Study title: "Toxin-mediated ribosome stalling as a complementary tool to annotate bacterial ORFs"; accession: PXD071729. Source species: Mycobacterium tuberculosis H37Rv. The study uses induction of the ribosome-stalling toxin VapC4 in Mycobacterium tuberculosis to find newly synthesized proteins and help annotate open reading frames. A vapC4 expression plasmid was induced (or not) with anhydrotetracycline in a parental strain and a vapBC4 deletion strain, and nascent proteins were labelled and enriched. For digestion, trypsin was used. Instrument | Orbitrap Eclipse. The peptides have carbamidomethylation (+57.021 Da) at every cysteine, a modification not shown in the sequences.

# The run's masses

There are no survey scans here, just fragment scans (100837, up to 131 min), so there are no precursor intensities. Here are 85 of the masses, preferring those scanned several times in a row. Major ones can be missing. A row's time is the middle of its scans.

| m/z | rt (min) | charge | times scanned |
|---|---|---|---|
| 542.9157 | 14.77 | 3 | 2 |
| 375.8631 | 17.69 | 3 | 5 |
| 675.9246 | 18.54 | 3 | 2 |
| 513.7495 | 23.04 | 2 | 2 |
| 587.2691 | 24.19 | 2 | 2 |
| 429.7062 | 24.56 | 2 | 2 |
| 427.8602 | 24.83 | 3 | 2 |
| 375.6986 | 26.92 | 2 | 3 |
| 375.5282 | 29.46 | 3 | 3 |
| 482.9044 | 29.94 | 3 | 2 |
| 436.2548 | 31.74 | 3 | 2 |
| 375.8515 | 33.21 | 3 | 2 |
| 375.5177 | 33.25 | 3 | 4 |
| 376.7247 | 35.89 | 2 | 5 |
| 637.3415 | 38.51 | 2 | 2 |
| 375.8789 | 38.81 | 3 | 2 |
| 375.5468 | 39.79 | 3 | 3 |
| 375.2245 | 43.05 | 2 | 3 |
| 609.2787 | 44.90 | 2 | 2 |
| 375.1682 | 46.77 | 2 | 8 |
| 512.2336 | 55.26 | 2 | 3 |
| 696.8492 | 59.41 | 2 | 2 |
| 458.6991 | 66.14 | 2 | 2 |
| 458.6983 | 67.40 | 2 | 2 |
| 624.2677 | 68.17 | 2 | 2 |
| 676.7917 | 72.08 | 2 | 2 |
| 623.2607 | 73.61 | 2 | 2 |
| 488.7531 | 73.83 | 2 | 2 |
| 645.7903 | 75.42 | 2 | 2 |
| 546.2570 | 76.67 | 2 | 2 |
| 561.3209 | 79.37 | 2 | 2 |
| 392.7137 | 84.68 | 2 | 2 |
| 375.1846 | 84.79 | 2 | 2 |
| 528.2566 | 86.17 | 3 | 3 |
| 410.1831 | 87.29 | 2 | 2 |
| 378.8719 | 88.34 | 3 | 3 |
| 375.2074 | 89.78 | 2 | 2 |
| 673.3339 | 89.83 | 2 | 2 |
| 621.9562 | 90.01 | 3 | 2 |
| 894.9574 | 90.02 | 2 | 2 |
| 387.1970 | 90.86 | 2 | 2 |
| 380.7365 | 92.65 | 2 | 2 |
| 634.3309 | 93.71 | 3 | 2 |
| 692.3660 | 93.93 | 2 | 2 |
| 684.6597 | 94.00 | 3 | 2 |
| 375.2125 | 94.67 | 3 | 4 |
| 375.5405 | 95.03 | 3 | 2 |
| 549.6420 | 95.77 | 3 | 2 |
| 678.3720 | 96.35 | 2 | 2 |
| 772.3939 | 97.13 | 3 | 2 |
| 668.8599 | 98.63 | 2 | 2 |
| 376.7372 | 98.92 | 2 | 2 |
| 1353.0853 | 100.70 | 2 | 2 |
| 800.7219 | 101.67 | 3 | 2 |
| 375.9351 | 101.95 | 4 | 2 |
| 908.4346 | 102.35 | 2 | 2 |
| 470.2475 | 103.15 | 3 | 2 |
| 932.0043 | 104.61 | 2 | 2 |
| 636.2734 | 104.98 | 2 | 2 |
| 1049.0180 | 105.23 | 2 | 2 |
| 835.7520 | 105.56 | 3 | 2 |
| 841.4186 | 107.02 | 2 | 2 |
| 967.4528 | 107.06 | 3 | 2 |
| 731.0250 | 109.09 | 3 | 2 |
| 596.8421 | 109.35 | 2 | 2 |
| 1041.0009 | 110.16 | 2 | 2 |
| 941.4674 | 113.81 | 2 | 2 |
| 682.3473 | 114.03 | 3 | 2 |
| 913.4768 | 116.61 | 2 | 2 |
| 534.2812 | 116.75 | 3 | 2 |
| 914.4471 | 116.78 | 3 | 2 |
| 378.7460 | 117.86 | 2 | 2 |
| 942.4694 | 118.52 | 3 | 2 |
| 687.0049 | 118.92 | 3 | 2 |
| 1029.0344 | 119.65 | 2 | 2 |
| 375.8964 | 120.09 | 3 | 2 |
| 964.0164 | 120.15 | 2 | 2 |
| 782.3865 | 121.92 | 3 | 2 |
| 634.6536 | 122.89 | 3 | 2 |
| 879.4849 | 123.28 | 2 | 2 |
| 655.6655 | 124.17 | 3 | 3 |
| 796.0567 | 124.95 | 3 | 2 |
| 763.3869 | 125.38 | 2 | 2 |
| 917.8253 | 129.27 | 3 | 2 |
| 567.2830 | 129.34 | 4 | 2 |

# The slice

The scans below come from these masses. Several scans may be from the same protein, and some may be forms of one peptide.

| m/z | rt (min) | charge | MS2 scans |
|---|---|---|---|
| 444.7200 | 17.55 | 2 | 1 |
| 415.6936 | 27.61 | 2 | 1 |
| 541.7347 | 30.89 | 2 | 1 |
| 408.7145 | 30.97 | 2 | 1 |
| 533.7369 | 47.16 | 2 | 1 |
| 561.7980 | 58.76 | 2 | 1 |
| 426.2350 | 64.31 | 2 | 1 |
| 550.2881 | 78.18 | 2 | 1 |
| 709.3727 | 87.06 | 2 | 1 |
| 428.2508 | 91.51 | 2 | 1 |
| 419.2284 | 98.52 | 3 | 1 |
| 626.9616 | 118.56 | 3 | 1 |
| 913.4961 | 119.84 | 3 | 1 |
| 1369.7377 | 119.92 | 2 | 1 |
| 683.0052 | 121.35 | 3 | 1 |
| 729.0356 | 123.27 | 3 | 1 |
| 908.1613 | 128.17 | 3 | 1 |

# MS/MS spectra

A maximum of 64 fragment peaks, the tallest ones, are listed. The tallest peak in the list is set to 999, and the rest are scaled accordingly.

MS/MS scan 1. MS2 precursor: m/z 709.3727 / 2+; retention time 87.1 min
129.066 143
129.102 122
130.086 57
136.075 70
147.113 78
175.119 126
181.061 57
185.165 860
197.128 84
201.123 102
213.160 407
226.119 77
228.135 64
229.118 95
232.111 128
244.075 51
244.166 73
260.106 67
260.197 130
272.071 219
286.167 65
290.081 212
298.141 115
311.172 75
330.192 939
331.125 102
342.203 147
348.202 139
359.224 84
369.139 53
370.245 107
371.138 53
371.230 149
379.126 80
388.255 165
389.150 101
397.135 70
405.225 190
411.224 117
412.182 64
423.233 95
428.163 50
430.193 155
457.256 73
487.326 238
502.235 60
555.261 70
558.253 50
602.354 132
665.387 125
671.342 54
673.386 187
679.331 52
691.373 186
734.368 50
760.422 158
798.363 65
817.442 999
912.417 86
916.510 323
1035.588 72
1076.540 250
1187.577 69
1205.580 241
Possible peptides:
- LVECVGSADVQLK 99%
Peak annotations: 817.442 = y8+, 185.165 = a2+, 213.160 = b2+, 916.510 = y9+, 1076.540 = y10+, 1205.580 = y11+, 487.326 = y4+, 272.071 = int. EC-H2O, 290.081 = int. EC, 673.386 = y6+, 388.255 = y3+, 760.422 = y7+, 371.230 = y3-NH3+, 342.203 = b3+, 602.354 = y5+, 260.197 = y2+, 232.111 = int. CV-CO, 129.102 = y1-H2O+, 370.245 = y3-H2O+, 201.123 = int. VE-CO, 331.125 = int. GSAD, 389.150 = int. VEC, 229.118 = int. VE, 147.113 = y1+, 1187.577 = y11-H2O+, 260.106 = int. CV, 228.135 = int. VQ, 502.235 = b4+, 130.086 = y1-NH3+, 371.138 = int. VEC-H2O

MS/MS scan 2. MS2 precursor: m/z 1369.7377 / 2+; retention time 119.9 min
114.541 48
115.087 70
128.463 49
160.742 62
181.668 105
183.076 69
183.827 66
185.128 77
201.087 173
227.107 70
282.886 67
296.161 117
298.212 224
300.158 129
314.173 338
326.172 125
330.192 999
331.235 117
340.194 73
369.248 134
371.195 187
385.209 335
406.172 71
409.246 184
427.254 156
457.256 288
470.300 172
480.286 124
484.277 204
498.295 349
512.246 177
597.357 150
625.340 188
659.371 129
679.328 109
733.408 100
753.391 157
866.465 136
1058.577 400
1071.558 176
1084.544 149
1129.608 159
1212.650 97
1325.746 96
Possible peptides:
- EALLAVPGSAAQIQLM[Oxidation]APLDESSVIAK 90%
Peak annotations: 1058.577 = y10+, 498.295 = b5+, 314.173 = b3+, 298.212 = int. ALL, 409.246 = b4-H2O+, 512.246 = int. PGSAAQ, 1071.558 = y21++, 201.087 = b2+, 470.300 = a5+, 1129.608 = y11+, 427.254 = b4+, 597.357 = b6+, 369.248 = int. ALLA, 326.172 = int. PLD, 480.286 = b5-H2O+, 331.235 = y3+, 296.161 = b3-H2O+, 733.408 = y7+, 1212.650 = y12-CH4SO+, 183.076 = b2-H2O+

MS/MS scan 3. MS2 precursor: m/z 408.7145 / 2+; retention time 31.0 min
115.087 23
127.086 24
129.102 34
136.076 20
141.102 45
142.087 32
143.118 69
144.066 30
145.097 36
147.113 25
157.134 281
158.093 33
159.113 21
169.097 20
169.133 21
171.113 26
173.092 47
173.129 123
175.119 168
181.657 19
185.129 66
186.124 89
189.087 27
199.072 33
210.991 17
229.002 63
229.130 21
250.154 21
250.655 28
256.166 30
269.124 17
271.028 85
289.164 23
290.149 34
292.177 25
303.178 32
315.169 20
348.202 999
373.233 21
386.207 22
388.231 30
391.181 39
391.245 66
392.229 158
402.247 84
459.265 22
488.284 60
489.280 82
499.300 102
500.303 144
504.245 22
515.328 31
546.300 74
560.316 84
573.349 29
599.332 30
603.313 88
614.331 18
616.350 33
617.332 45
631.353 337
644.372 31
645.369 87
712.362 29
Possible peptides:
- NVDAIER 50%
Peak annotations: 175.119 = y1+, 186.124 = a2+, 603.313 = y5+, 488.284 = y4+, 158.093 = y1-NH3+
Another precursor seems to contribute: AIAASGVAR (2+, m/z 408.24): 185.129 = b2+, 256.166 = b3+, 402.247 = y4+, 489.280 = y5+, 560.316 = y6+, 631.353 = y7+

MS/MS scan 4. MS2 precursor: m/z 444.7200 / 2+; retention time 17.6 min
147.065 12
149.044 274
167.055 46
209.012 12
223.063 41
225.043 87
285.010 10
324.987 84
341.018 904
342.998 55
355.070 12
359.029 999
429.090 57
Possible peptides:
- YDHVAQR 60%
Peak annotations: nothing assigned

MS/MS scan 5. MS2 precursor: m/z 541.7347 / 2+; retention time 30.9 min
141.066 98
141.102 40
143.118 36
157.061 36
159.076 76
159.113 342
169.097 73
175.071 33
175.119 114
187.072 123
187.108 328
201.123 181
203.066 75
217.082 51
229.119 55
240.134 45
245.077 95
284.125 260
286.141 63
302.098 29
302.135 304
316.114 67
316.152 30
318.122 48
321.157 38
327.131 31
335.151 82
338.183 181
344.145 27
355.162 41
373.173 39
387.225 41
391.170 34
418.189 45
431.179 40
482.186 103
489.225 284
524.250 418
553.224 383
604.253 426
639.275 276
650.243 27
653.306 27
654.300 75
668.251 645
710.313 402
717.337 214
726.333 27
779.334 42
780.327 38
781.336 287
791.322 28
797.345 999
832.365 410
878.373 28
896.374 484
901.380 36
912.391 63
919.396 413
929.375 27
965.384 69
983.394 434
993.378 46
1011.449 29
Possible peptides:
- VSDLDAM[Oxidation]CR 99%
Peak annotations: 668.251 = y5+, 983.394 = y8+, 604.253 = y5-CH4SO+, 919.396 = y8-CH4SO+, 832.365 = y7-CH4SO+, 553.224 = y4+, 159.113 = a2+, 187.108 = b2+, 302.135 = b3+, 781.336 = y6+, 489.225 = y4-CH4SO+, 284.125 = b3-H2O+, 717.337 = y6-CH4SO+, 201.123 = int. DL-CO, 175.119 = y1+, 482.186 = y3+, 335.151 = y2+, 203.066 = int. SD, 169.097 = b2-H2O+, 965.384 = y8-H2O+, 229.119 = int. DL, 318.122 = y2-NH3+, 418.189 = y3-CH4SO+, 431.179 = int. SDLD, 391.170 = y6++, 175.071 = int. SD-CO, 316.152 = int. SDL, 650.243 = y5-H2O+, 344.145 = int. DLD
Another precursor seems to contribute: ADVSADGEYR (2+, m/z 541.74): 187.072 = b2+, 286.141 = b3+, 338.183 = y2+, 373.173 = b4+, 524.250 = y4+, 639.275 = y5+, 710.313 = y6+, 797.345 = y7+

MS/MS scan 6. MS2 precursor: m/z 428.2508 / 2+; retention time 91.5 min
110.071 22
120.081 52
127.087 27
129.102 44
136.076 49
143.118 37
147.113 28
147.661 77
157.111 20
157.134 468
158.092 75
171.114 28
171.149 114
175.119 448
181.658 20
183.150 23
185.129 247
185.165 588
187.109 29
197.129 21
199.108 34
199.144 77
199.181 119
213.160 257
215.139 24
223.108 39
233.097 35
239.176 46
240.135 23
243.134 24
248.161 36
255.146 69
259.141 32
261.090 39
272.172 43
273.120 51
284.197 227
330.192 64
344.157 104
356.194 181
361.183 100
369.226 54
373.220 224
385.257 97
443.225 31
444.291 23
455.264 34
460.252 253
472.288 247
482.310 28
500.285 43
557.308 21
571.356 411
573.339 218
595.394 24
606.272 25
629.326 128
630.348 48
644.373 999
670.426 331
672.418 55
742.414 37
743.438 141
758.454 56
Possible peptides:
- LLEDLPR 90%
Peak annotations: 175.119 = y1+, 629.326 = y5+, 199.181 = a2+, 385.257 = y3+, 158.092 = y1-NH3+, 255.146 = y2-NH3+, 272.172 = y2+, 500.285 = y4+, 742.414 = y6+
Another precursor seems to contribute: LVALVADR (2+, m/z 428.77): 213.160 = b2+, 284.197 = b3+, 361.183 = y3+, 460.252 = y4+, 573.339 = y5+, 644.373 = y6+, 743.438 = y7+

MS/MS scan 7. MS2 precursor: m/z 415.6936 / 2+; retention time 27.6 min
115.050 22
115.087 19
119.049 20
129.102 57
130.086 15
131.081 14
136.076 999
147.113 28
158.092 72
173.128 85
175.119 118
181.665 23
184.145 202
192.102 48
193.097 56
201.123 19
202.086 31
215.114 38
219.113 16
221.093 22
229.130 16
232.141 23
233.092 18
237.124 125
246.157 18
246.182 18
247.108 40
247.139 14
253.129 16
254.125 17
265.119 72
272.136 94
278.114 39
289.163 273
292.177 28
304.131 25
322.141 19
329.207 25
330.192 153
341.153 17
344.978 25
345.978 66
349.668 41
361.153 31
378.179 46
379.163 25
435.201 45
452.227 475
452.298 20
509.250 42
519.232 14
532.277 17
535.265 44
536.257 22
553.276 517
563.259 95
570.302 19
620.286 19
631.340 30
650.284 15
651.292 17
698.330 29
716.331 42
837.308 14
Possible peptides:
- GGYTYGGR 99%
Peak annotations: 136.076 = imm. Y, 553.276 = y5+, 452.227 = y4+, 289.163 = y3+, 237.124 = int. YT-CO, 175.119 = y1+, 272.136 = y3-NH3+, 265.119 = int. YT, 158.092 = y1-NH3+, 193.097 = int. GY-CO, 378.179 = y7-H2O++, 435.201 = y4-NH3+, 535.265 = y5-H2O+, 716.331 = y6+, 349.668 = y6-H2O++, 247.108 = int. YT-H2O, 278.114 = b3+, 215.114 = y2-NH3+, 361.153 = b4-H2O+, 698.330 = y6-H2O+, 379.163 = b4+, 304.131 = int. GYT-H2O, 232.141 = y2+, 221.093 = int. GY, 115.050 = b2+, 322.141 = int. GYT

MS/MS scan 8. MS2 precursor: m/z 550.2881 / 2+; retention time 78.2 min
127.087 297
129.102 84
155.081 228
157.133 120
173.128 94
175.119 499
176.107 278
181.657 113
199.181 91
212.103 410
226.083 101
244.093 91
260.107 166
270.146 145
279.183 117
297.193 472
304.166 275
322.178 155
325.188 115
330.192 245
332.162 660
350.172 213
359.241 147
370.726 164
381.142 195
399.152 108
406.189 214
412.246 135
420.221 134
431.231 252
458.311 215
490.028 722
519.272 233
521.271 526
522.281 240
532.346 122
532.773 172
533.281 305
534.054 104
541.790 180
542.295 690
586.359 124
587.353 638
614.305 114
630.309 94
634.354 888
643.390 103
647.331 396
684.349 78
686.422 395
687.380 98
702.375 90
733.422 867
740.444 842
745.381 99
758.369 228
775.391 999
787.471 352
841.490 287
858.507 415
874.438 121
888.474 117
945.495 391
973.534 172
Possible peptides:
- GPGIQQLACR 99%
Peak annotations: 775.391 = y6+, 175.119 = y1+, 297.193 = a4+, 212.103 = b3+, 647.331 = y5+, 945.495 = y8+, 127.087 = a2+, 519.272 = y4+, 155.081 = b2+, 758.369 = y6-NH3+, 406.189 = y3+, 888.474 = y7+, 325.188 = b4+, 630.309 = y5-NH3+

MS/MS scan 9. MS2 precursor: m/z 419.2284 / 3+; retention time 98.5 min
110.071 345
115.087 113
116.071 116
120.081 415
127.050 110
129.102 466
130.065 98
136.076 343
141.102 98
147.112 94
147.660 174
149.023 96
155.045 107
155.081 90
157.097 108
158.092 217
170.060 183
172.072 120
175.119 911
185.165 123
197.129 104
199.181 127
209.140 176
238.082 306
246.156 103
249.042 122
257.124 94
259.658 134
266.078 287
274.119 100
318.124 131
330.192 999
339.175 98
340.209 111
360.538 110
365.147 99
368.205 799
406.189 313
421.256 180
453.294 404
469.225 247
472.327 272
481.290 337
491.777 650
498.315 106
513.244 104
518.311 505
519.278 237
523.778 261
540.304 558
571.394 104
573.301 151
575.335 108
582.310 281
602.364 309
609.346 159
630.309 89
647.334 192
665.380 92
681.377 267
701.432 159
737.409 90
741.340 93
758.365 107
Against scan 8, this peptide measures about 156.10 Da heavier. The peaks in common include scan 8's y1+, y3+, y4+ and y5+. Shifted by that mass: scan 8's b3+ to 368.205 (b4+ here), b4+ to 481.290 (b5+ here).
Possible peptides:
- RGPGIQQLACR 99%
Peak annotations: 175.119 = y1+, 368.205 = b4+, 453.294 = a5+, 481.290 = b5+, 406.189 = y3+, 519.278 = y4+, 158.092 = y1-NH3+, 647.334 = y5+, 609.346 = b6+, 318.124 = y2-NH3+, 340.209 = a4+, 758.365 = y6-NH3+, 737.409 = b7+, 630.309 = y5-NH3+

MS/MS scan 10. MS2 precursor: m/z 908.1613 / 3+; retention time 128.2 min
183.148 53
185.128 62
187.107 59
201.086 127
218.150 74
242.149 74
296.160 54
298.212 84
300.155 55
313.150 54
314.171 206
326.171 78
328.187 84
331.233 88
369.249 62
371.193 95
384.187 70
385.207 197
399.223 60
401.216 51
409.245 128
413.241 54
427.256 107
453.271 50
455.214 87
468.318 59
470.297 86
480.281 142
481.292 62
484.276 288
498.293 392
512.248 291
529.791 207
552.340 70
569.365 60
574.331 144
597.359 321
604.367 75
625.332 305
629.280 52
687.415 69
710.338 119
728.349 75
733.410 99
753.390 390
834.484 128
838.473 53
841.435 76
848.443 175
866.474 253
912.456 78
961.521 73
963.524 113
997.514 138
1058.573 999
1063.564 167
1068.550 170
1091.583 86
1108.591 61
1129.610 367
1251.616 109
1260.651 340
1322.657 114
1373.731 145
Relative to scan 2, the neutral mass is about 16.00 Da lighter. Shared peaks include that scan's b3+, b4+, b5+, b6+, y3+, y7+, y10+ and y11+. Shifted by that mass, divided by the ion's charge: scan 2's y21++ to 1063.564.
Possible peptides:
- EALLAVPGSAAQIQLMAPLDESSVIAK 99%
Peak annotations: 1058.573 = y10+, 498.293 = b5+, 1129.610 = y11+, 1260.651 = y12+, 597.359 = b6+, 512.248 = int. PGSAAQ, 529.791 = y10++, 314.171 = b3+, 848.443 = y8+, 1063.564 = y21++, 1373.731 = y13+, 480.281 = b5-H2O+, 409.245 = b4-H2O+, 201.086 = b2+, 427.256 = b4+, 733.410 = y7+, 331.233 = y3+, 455.214 = int. PLDE, 470.297 = a5+, 1091.583 = b12-NH3+, 298.212 = int. ALL, 326.171 = int. PLD, 604.367 = y6+, 242.149 = int. QI, 218.150 = y2+, 961.521 = y9+, 384.187 = int. PGSAA, 369.249 = int. ALLA, 185.128 = int. AL, 1108.591 = b12+, 569.365 = a6+, 187.107 = int. SV, 296.160 = b3-H2O+, 313.150 = int. PGSA, 838.473 = b9+, 629.280 = int. PLDESS
Another precursor seems to contribute: DVLAAGDFWGGAGSVACQEFITQLGR (3+, m/z 909.11): 328.187 = b3+, 399.223 = b4+, 574.331 = y5+, 687.415 = y6+, 834.484 = y7+, 963.524 = y8+, 1251.616 = y10+, 1322.657 = y11+

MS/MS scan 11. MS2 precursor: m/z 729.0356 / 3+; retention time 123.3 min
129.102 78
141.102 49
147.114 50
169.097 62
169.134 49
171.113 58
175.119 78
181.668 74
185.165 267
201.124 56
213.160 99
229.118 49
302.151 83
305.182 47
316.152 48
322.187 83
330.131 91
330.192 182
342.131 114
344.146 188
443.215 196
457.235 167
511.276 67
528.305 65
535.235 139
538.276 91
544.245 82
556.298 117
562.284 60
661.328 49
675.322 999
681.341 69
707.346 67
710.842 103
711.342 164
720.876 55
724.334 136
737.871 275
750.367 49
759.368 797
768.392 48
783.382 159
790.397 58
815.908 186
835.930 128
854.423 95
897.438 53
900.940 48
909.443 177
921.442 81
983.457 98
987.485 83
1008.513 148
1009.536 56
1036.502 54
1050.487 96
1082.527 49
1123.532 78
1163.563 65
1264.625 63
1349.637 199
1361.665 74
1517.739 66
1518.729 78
Possible peptides:
- LGTLTNATHADAAAAVEAAMSAK 90%
Peak annotations: 129.102 = y1-H2O+, 1361.665 = b15-H2O+, 681.341 = b15-H2O++, 707.346 = y7+, 171.113 = b2+, 201.124 = y2-NH3+, 1036.502 = y22++, 147.114 = y1+, 900.940 = y19++, 305.182 = y3+
Another precursor seems to contribute: IVDDLLPAPEDVGKGESEFR (3+, m/z 729.37): 175.119 = y1+, 213.160 = b2+, 322.187 = y2+, 443.215 = b4+, 556.298 = b5+, 724.334 = y6+, 909.443 = y8+, 1008.513 = y9+, 1349.637 = y12+, 1517.739 = y14+

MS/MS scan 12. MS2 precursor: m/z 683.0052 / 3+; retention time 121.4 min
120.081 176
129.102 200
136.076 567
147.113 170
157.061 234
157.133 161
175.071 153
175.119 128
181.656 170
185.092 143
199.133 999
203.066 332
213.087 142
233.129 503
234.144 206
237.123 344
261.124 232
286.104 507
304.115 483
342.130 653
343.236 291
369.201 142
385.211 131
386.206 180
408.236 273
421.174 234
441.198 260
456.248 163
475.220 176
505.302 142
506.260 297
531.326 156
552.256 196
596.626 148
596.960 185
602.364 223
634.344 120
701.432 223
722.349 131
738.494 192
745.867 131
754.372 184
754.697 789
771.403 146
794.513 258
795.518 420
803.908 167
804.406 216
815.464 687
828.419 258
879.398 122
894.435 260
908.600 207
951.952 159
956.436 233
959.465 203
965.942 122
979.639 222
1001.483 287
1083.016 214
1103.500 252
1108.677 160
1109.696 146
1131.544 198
Possible peptides:
- DPEVVQAYNTDPLVHHGR 90%
Peak annotations: 815.464 = y7+, 342.130 = b3+, 136.076 = imm. Y, 506.260 = y4+, 408.236 = y7++, 441.198 = b4+, 804.406 = y14++ isotope, 754.372 = y13++, 803.908 = y14++, 185.092 = a2+, 213.087 = b2+, 369.201 = y3+, 745.867 = y13-NH3++, 175.119 = y1+
Another precursor seems to contribute: AAIEALGPIALPVK (2+, m/z 681.92): 147.113 = y1+, 343.236 = y3+, 385.211 = b4+, 456.248 = b5+, 794.513 = y8+

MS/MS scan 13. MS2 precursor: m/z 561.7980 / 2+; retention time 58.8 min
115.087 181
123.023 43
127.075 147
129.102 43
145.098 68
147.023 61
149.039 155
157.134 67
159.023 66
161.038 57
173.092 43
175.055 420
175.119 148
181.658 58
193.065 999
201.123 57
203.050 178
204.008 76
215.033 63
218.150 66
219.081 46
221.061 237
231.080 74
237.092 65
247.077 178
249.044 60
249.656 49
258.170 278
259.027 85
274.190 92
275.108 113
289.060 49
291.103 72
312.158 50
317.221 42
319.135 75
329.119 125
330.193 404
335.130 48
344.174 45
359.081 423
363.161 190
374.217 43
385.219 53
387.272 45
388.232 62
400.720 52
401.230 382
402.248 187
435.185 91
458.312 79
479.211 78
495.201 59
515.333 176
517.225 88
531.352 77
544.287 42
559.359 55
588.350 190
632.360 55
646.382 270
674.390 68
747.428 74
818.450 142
Possible peptides:
- MSGTVMQIVR isolated at M+1 80%
Peak annotations: 646.382 = y5+, 515.333 = y4+, 175.119 = y1+, 274.190 = y2+, 219.081 = b2+, 387.272 = y3+

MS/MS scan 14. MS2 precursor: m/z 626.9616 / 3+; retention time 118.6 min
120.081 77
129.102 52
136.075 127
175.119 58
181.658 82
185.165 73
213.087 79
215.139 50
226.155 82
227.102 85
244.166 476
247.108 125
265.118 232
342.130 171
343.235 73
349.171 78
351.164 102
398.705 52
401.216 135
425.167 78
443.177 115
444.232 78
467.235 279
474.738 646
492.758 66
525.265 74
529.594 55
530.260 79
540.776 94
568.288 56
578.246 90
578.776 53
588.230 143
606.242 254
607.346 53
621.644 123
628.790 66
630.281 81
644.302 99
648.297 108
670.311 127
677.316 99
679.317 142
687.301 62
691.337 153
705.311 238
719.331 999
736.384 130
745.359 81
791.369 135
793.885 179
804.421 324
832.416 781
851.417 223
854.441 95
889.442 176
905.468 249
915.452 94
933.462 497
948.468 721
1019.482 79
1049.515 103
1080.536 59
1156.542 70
Possible peptides:
- EYPGLYHEVFNEPER 99%
Peak annotations: 265.118 = a2+, 793.885 = y13++, 791.369 = y6+, 401.216 = y3+, 136.075 = imm. Y, 644.302 = y5+, 745.359 = y12++, 1019.482 = y8+, 530.260 = y4+, 120.081 = imm. F, 1156.542 = y9+, 175.119 = y1+, 529.594 = y13+++, 578.776 = y9++

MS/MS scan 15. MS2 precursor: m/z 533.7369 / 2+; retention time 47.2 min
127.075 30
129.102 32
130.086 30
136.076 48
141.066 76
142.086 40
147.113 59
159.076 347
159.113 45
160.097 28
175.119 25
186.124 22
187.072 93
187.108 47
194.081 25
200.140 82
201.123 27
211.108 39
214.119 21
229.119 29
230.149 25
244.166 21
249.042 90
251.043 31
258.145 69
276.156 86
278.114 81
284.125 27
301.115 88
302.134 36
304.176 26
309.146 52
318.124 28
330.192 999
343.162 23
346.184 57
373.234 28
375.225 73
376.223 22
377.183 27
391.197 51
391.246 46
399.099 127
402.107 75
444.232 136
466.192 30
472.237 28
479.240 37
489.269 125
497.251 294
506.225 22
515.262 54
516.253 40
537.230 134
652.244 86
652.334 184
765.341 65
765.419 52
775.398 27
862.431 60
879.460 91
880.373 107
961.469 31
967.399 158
Compared with scan 5, the neutral mass is about 16.00 Da lighter. Shared peaks include that scan's b2+, b3+ and y1+. Moved by the same mass: that scan's y3+ to 466.192, y4+ to 537.230, y6+ to 765.341, y8+ to 967.399.
Possible peptides:
- VSDLDAMCR 99%
Peak annotations: 967.399 = y8+, 537.230 = y4+, 880.373 = y7+, 765.341 = y6+, 187.108 = b2+, 159.113 = a2+, 302.134 = b3+, 466.192 = y3+, 318.124 = y2-NH3+, 284.125 = b3-H2O+, 175.119 = y1+
Another precursor seems to contribute: DANLYNVEK (2+, m/z 533.27): 147.113 = y1+, 187.072 = b2+, 276.156 = y2+, 301.115 = b3+, 375.225 = y3+, 489.269 = y4+, 652.334 = y5+, 765.419 = y6+, 879.460 = y7+

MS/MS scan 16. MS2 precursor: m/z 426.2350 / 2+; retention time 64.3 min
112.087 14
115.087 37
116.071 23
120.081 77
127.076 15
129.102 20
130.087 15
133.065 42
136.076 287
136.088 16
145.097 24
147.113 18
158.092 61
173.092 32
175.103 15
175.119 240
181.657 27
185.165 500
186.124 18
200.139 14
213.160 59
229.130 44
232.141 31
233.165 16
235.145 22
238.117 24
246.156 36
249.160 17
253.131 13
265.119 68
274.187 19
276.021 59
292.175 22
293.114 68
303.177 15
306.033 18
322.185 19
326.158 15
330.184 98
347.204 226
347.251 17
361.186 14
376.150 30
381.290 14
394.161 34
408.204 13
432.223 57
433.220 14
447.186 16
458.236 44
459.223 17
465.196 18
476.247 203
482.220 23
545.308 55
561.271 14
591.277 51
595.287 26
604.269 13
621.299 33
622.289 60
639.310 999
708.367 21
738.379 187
Possible peptides:
- LVYETAR 99%
Peak annotations: 639.310 = y5+, 185.165 = a2+, 136.076 = imm. Y, 175.119 = y1+, 347.204 = y3+, 476.247 = y4+, 738.379 = y6+, 293.114 = int. YE, 265.119 = int. YE-CO, 158.092 = y1-NH3+, 622.289 = y5-NH3+, 213.160 = b2+, 229.130 = y2-NH3+, 458.236 = y4-H2O+, 246.156 = y2+, 394.161 = int. YET, 621.299 = y5-H2O+, 173.092 = int. TA, 376.150 = int. YET-H2O, 145.097 = int. TA-CO, 465.196 = int. YETA, 459.223 = y4-NH3+, 112.087 = imm. R-NH3

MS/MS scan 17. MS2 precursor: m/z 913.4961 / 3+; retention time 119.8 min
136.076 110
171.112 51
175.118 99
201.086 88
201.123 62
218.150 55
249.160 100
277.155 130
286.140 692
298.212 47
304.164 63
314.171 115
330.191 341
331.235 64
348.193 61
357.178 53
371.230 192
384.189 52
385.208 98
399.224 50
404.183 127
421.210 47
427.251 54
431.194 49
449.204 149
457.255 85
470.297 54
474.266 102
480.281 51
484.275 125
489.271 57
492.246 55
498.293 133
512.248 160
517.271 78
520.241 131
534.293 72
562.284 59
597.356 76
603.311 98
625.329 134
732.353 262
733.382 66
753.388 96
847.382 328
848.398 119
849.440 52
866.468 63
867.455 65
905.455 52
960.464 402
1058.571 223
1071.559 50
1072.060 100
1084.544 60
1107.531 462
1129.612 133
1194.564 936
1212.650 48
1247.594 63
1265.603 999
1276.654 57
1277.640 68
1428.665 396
The same neutral mass as scan 2, at another charge and at about the same time. Shared peaks include scan 2's b3+, b4+, b5+, b6+, y3+, y10+, y11+ and y21++.
Possible peptides:
- EALLAVPGSAAQIQLM[Oxidation]APLDESSVIAK 90%
Peak annotations: 1058.571 = y10+, 498.293 = b5+, 1129.612 = y11+, 314.171 = b3+, 1072.060 = y21++ isotope, 201.086 = b2+, 597.356 = b6+, 331.235 = y3+, 201.123 = y2-NH3+, 1276.654 = y12+, 218.150 = y2+, 427.251 = b4+, 470.297 = a5+, 480.281 = b5-H2O+, 1071.559 = y21++, 1212.650 = y12-CH4SO+
Another precursor seems to contribute: IGDLYASFLDEEAVER (2+, m/z 913.94): 171.112 = b2+, 175.118 = y1+, 286.140 = b3+, 304.164 = y2+, 399.224 = b4+, 474.266 = y4+, 562.284 = b5+, 603.311 = y5+, 732.353 = y6+, 847.382 = y7+, 960.464 = y8+, 1107.531 = y9+, 1194.564 = y10+, 1265.603 = y11+, 1428.665 = y12+

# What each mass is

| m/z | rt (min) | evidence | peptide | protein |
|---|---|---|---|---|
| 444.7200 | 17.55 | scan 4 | YDHVAQR (uncertain) | Rv0183, if the peptide is right |
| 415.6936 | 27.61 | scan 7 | GGYTYGGR | rplR |
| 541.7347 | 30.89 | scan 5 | VSDLDAM[Oxidation]CR | Conserved protein (L7N6B1) |
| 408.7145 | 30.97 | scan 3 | NVDAIER (uncertain) | rocA, if the peptide is right |
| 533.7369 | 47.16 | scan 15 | VSDLDAMCR | Conserved protein (L7N6B1) |
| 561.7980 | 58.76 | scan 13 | MSGTVMQIVR isolated at M+1 (uncertain) | eccD3, if the peptide is right |
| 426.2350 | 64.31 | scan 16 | LVYETAR | Conserved protein (L7N6B1) |
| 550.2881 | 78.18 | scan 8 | GPGIQQLACR | Conserved protein (L7N6B1) |
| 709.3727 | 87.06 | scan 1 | LVECVGSADVQLK | Rv0183 |
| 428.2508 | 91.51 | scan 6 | LLEDLPR | eccD3 |
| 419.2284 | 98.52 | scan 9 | RGPGIQQLACR | Conserved protein (L7N6B1) |
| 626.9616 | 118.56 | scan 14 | EYPGLYHEVFNEPER | Rv0183 |
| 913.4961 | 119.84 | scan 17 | EALLAVPGSAAQIQLM[Oxidation]APLDESSVIAK | Conserved protein (L7N6B1) |
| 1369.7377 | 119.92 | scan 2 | EALLAVPGSAAQIQLM[Oxidation]APLDESSVIAK | Conserved protein (L7N6B1) |
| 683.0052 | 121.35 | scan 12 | DPEVVQAYNTDPLVHHGR | Rv0183 |
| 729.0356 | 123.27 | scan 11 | LGTLTNATHADAAAAVEAAMSAK | rocA |
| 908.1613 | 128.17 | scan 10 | EALLAVPGSAAQIQLMAPLDESSVIAK | Conserved protein (L7N6B1) |

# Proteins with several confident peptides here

- Scans 1, 12 and 14: 3 peptides of Monoacylglycerol lipase (Rv0183, O07427). These scans cover residues 174-191 and 237-264 of its 279 residues. Scan 4 may belong here too.
- Scans 2, 5, 8, 9, 10, 15, 16 and 17: 5 peptides of Conserved protein (Rv1322A, L7N6B1). These scans cover residues 59-85, 90-109 and 118-124 of its 152 residues.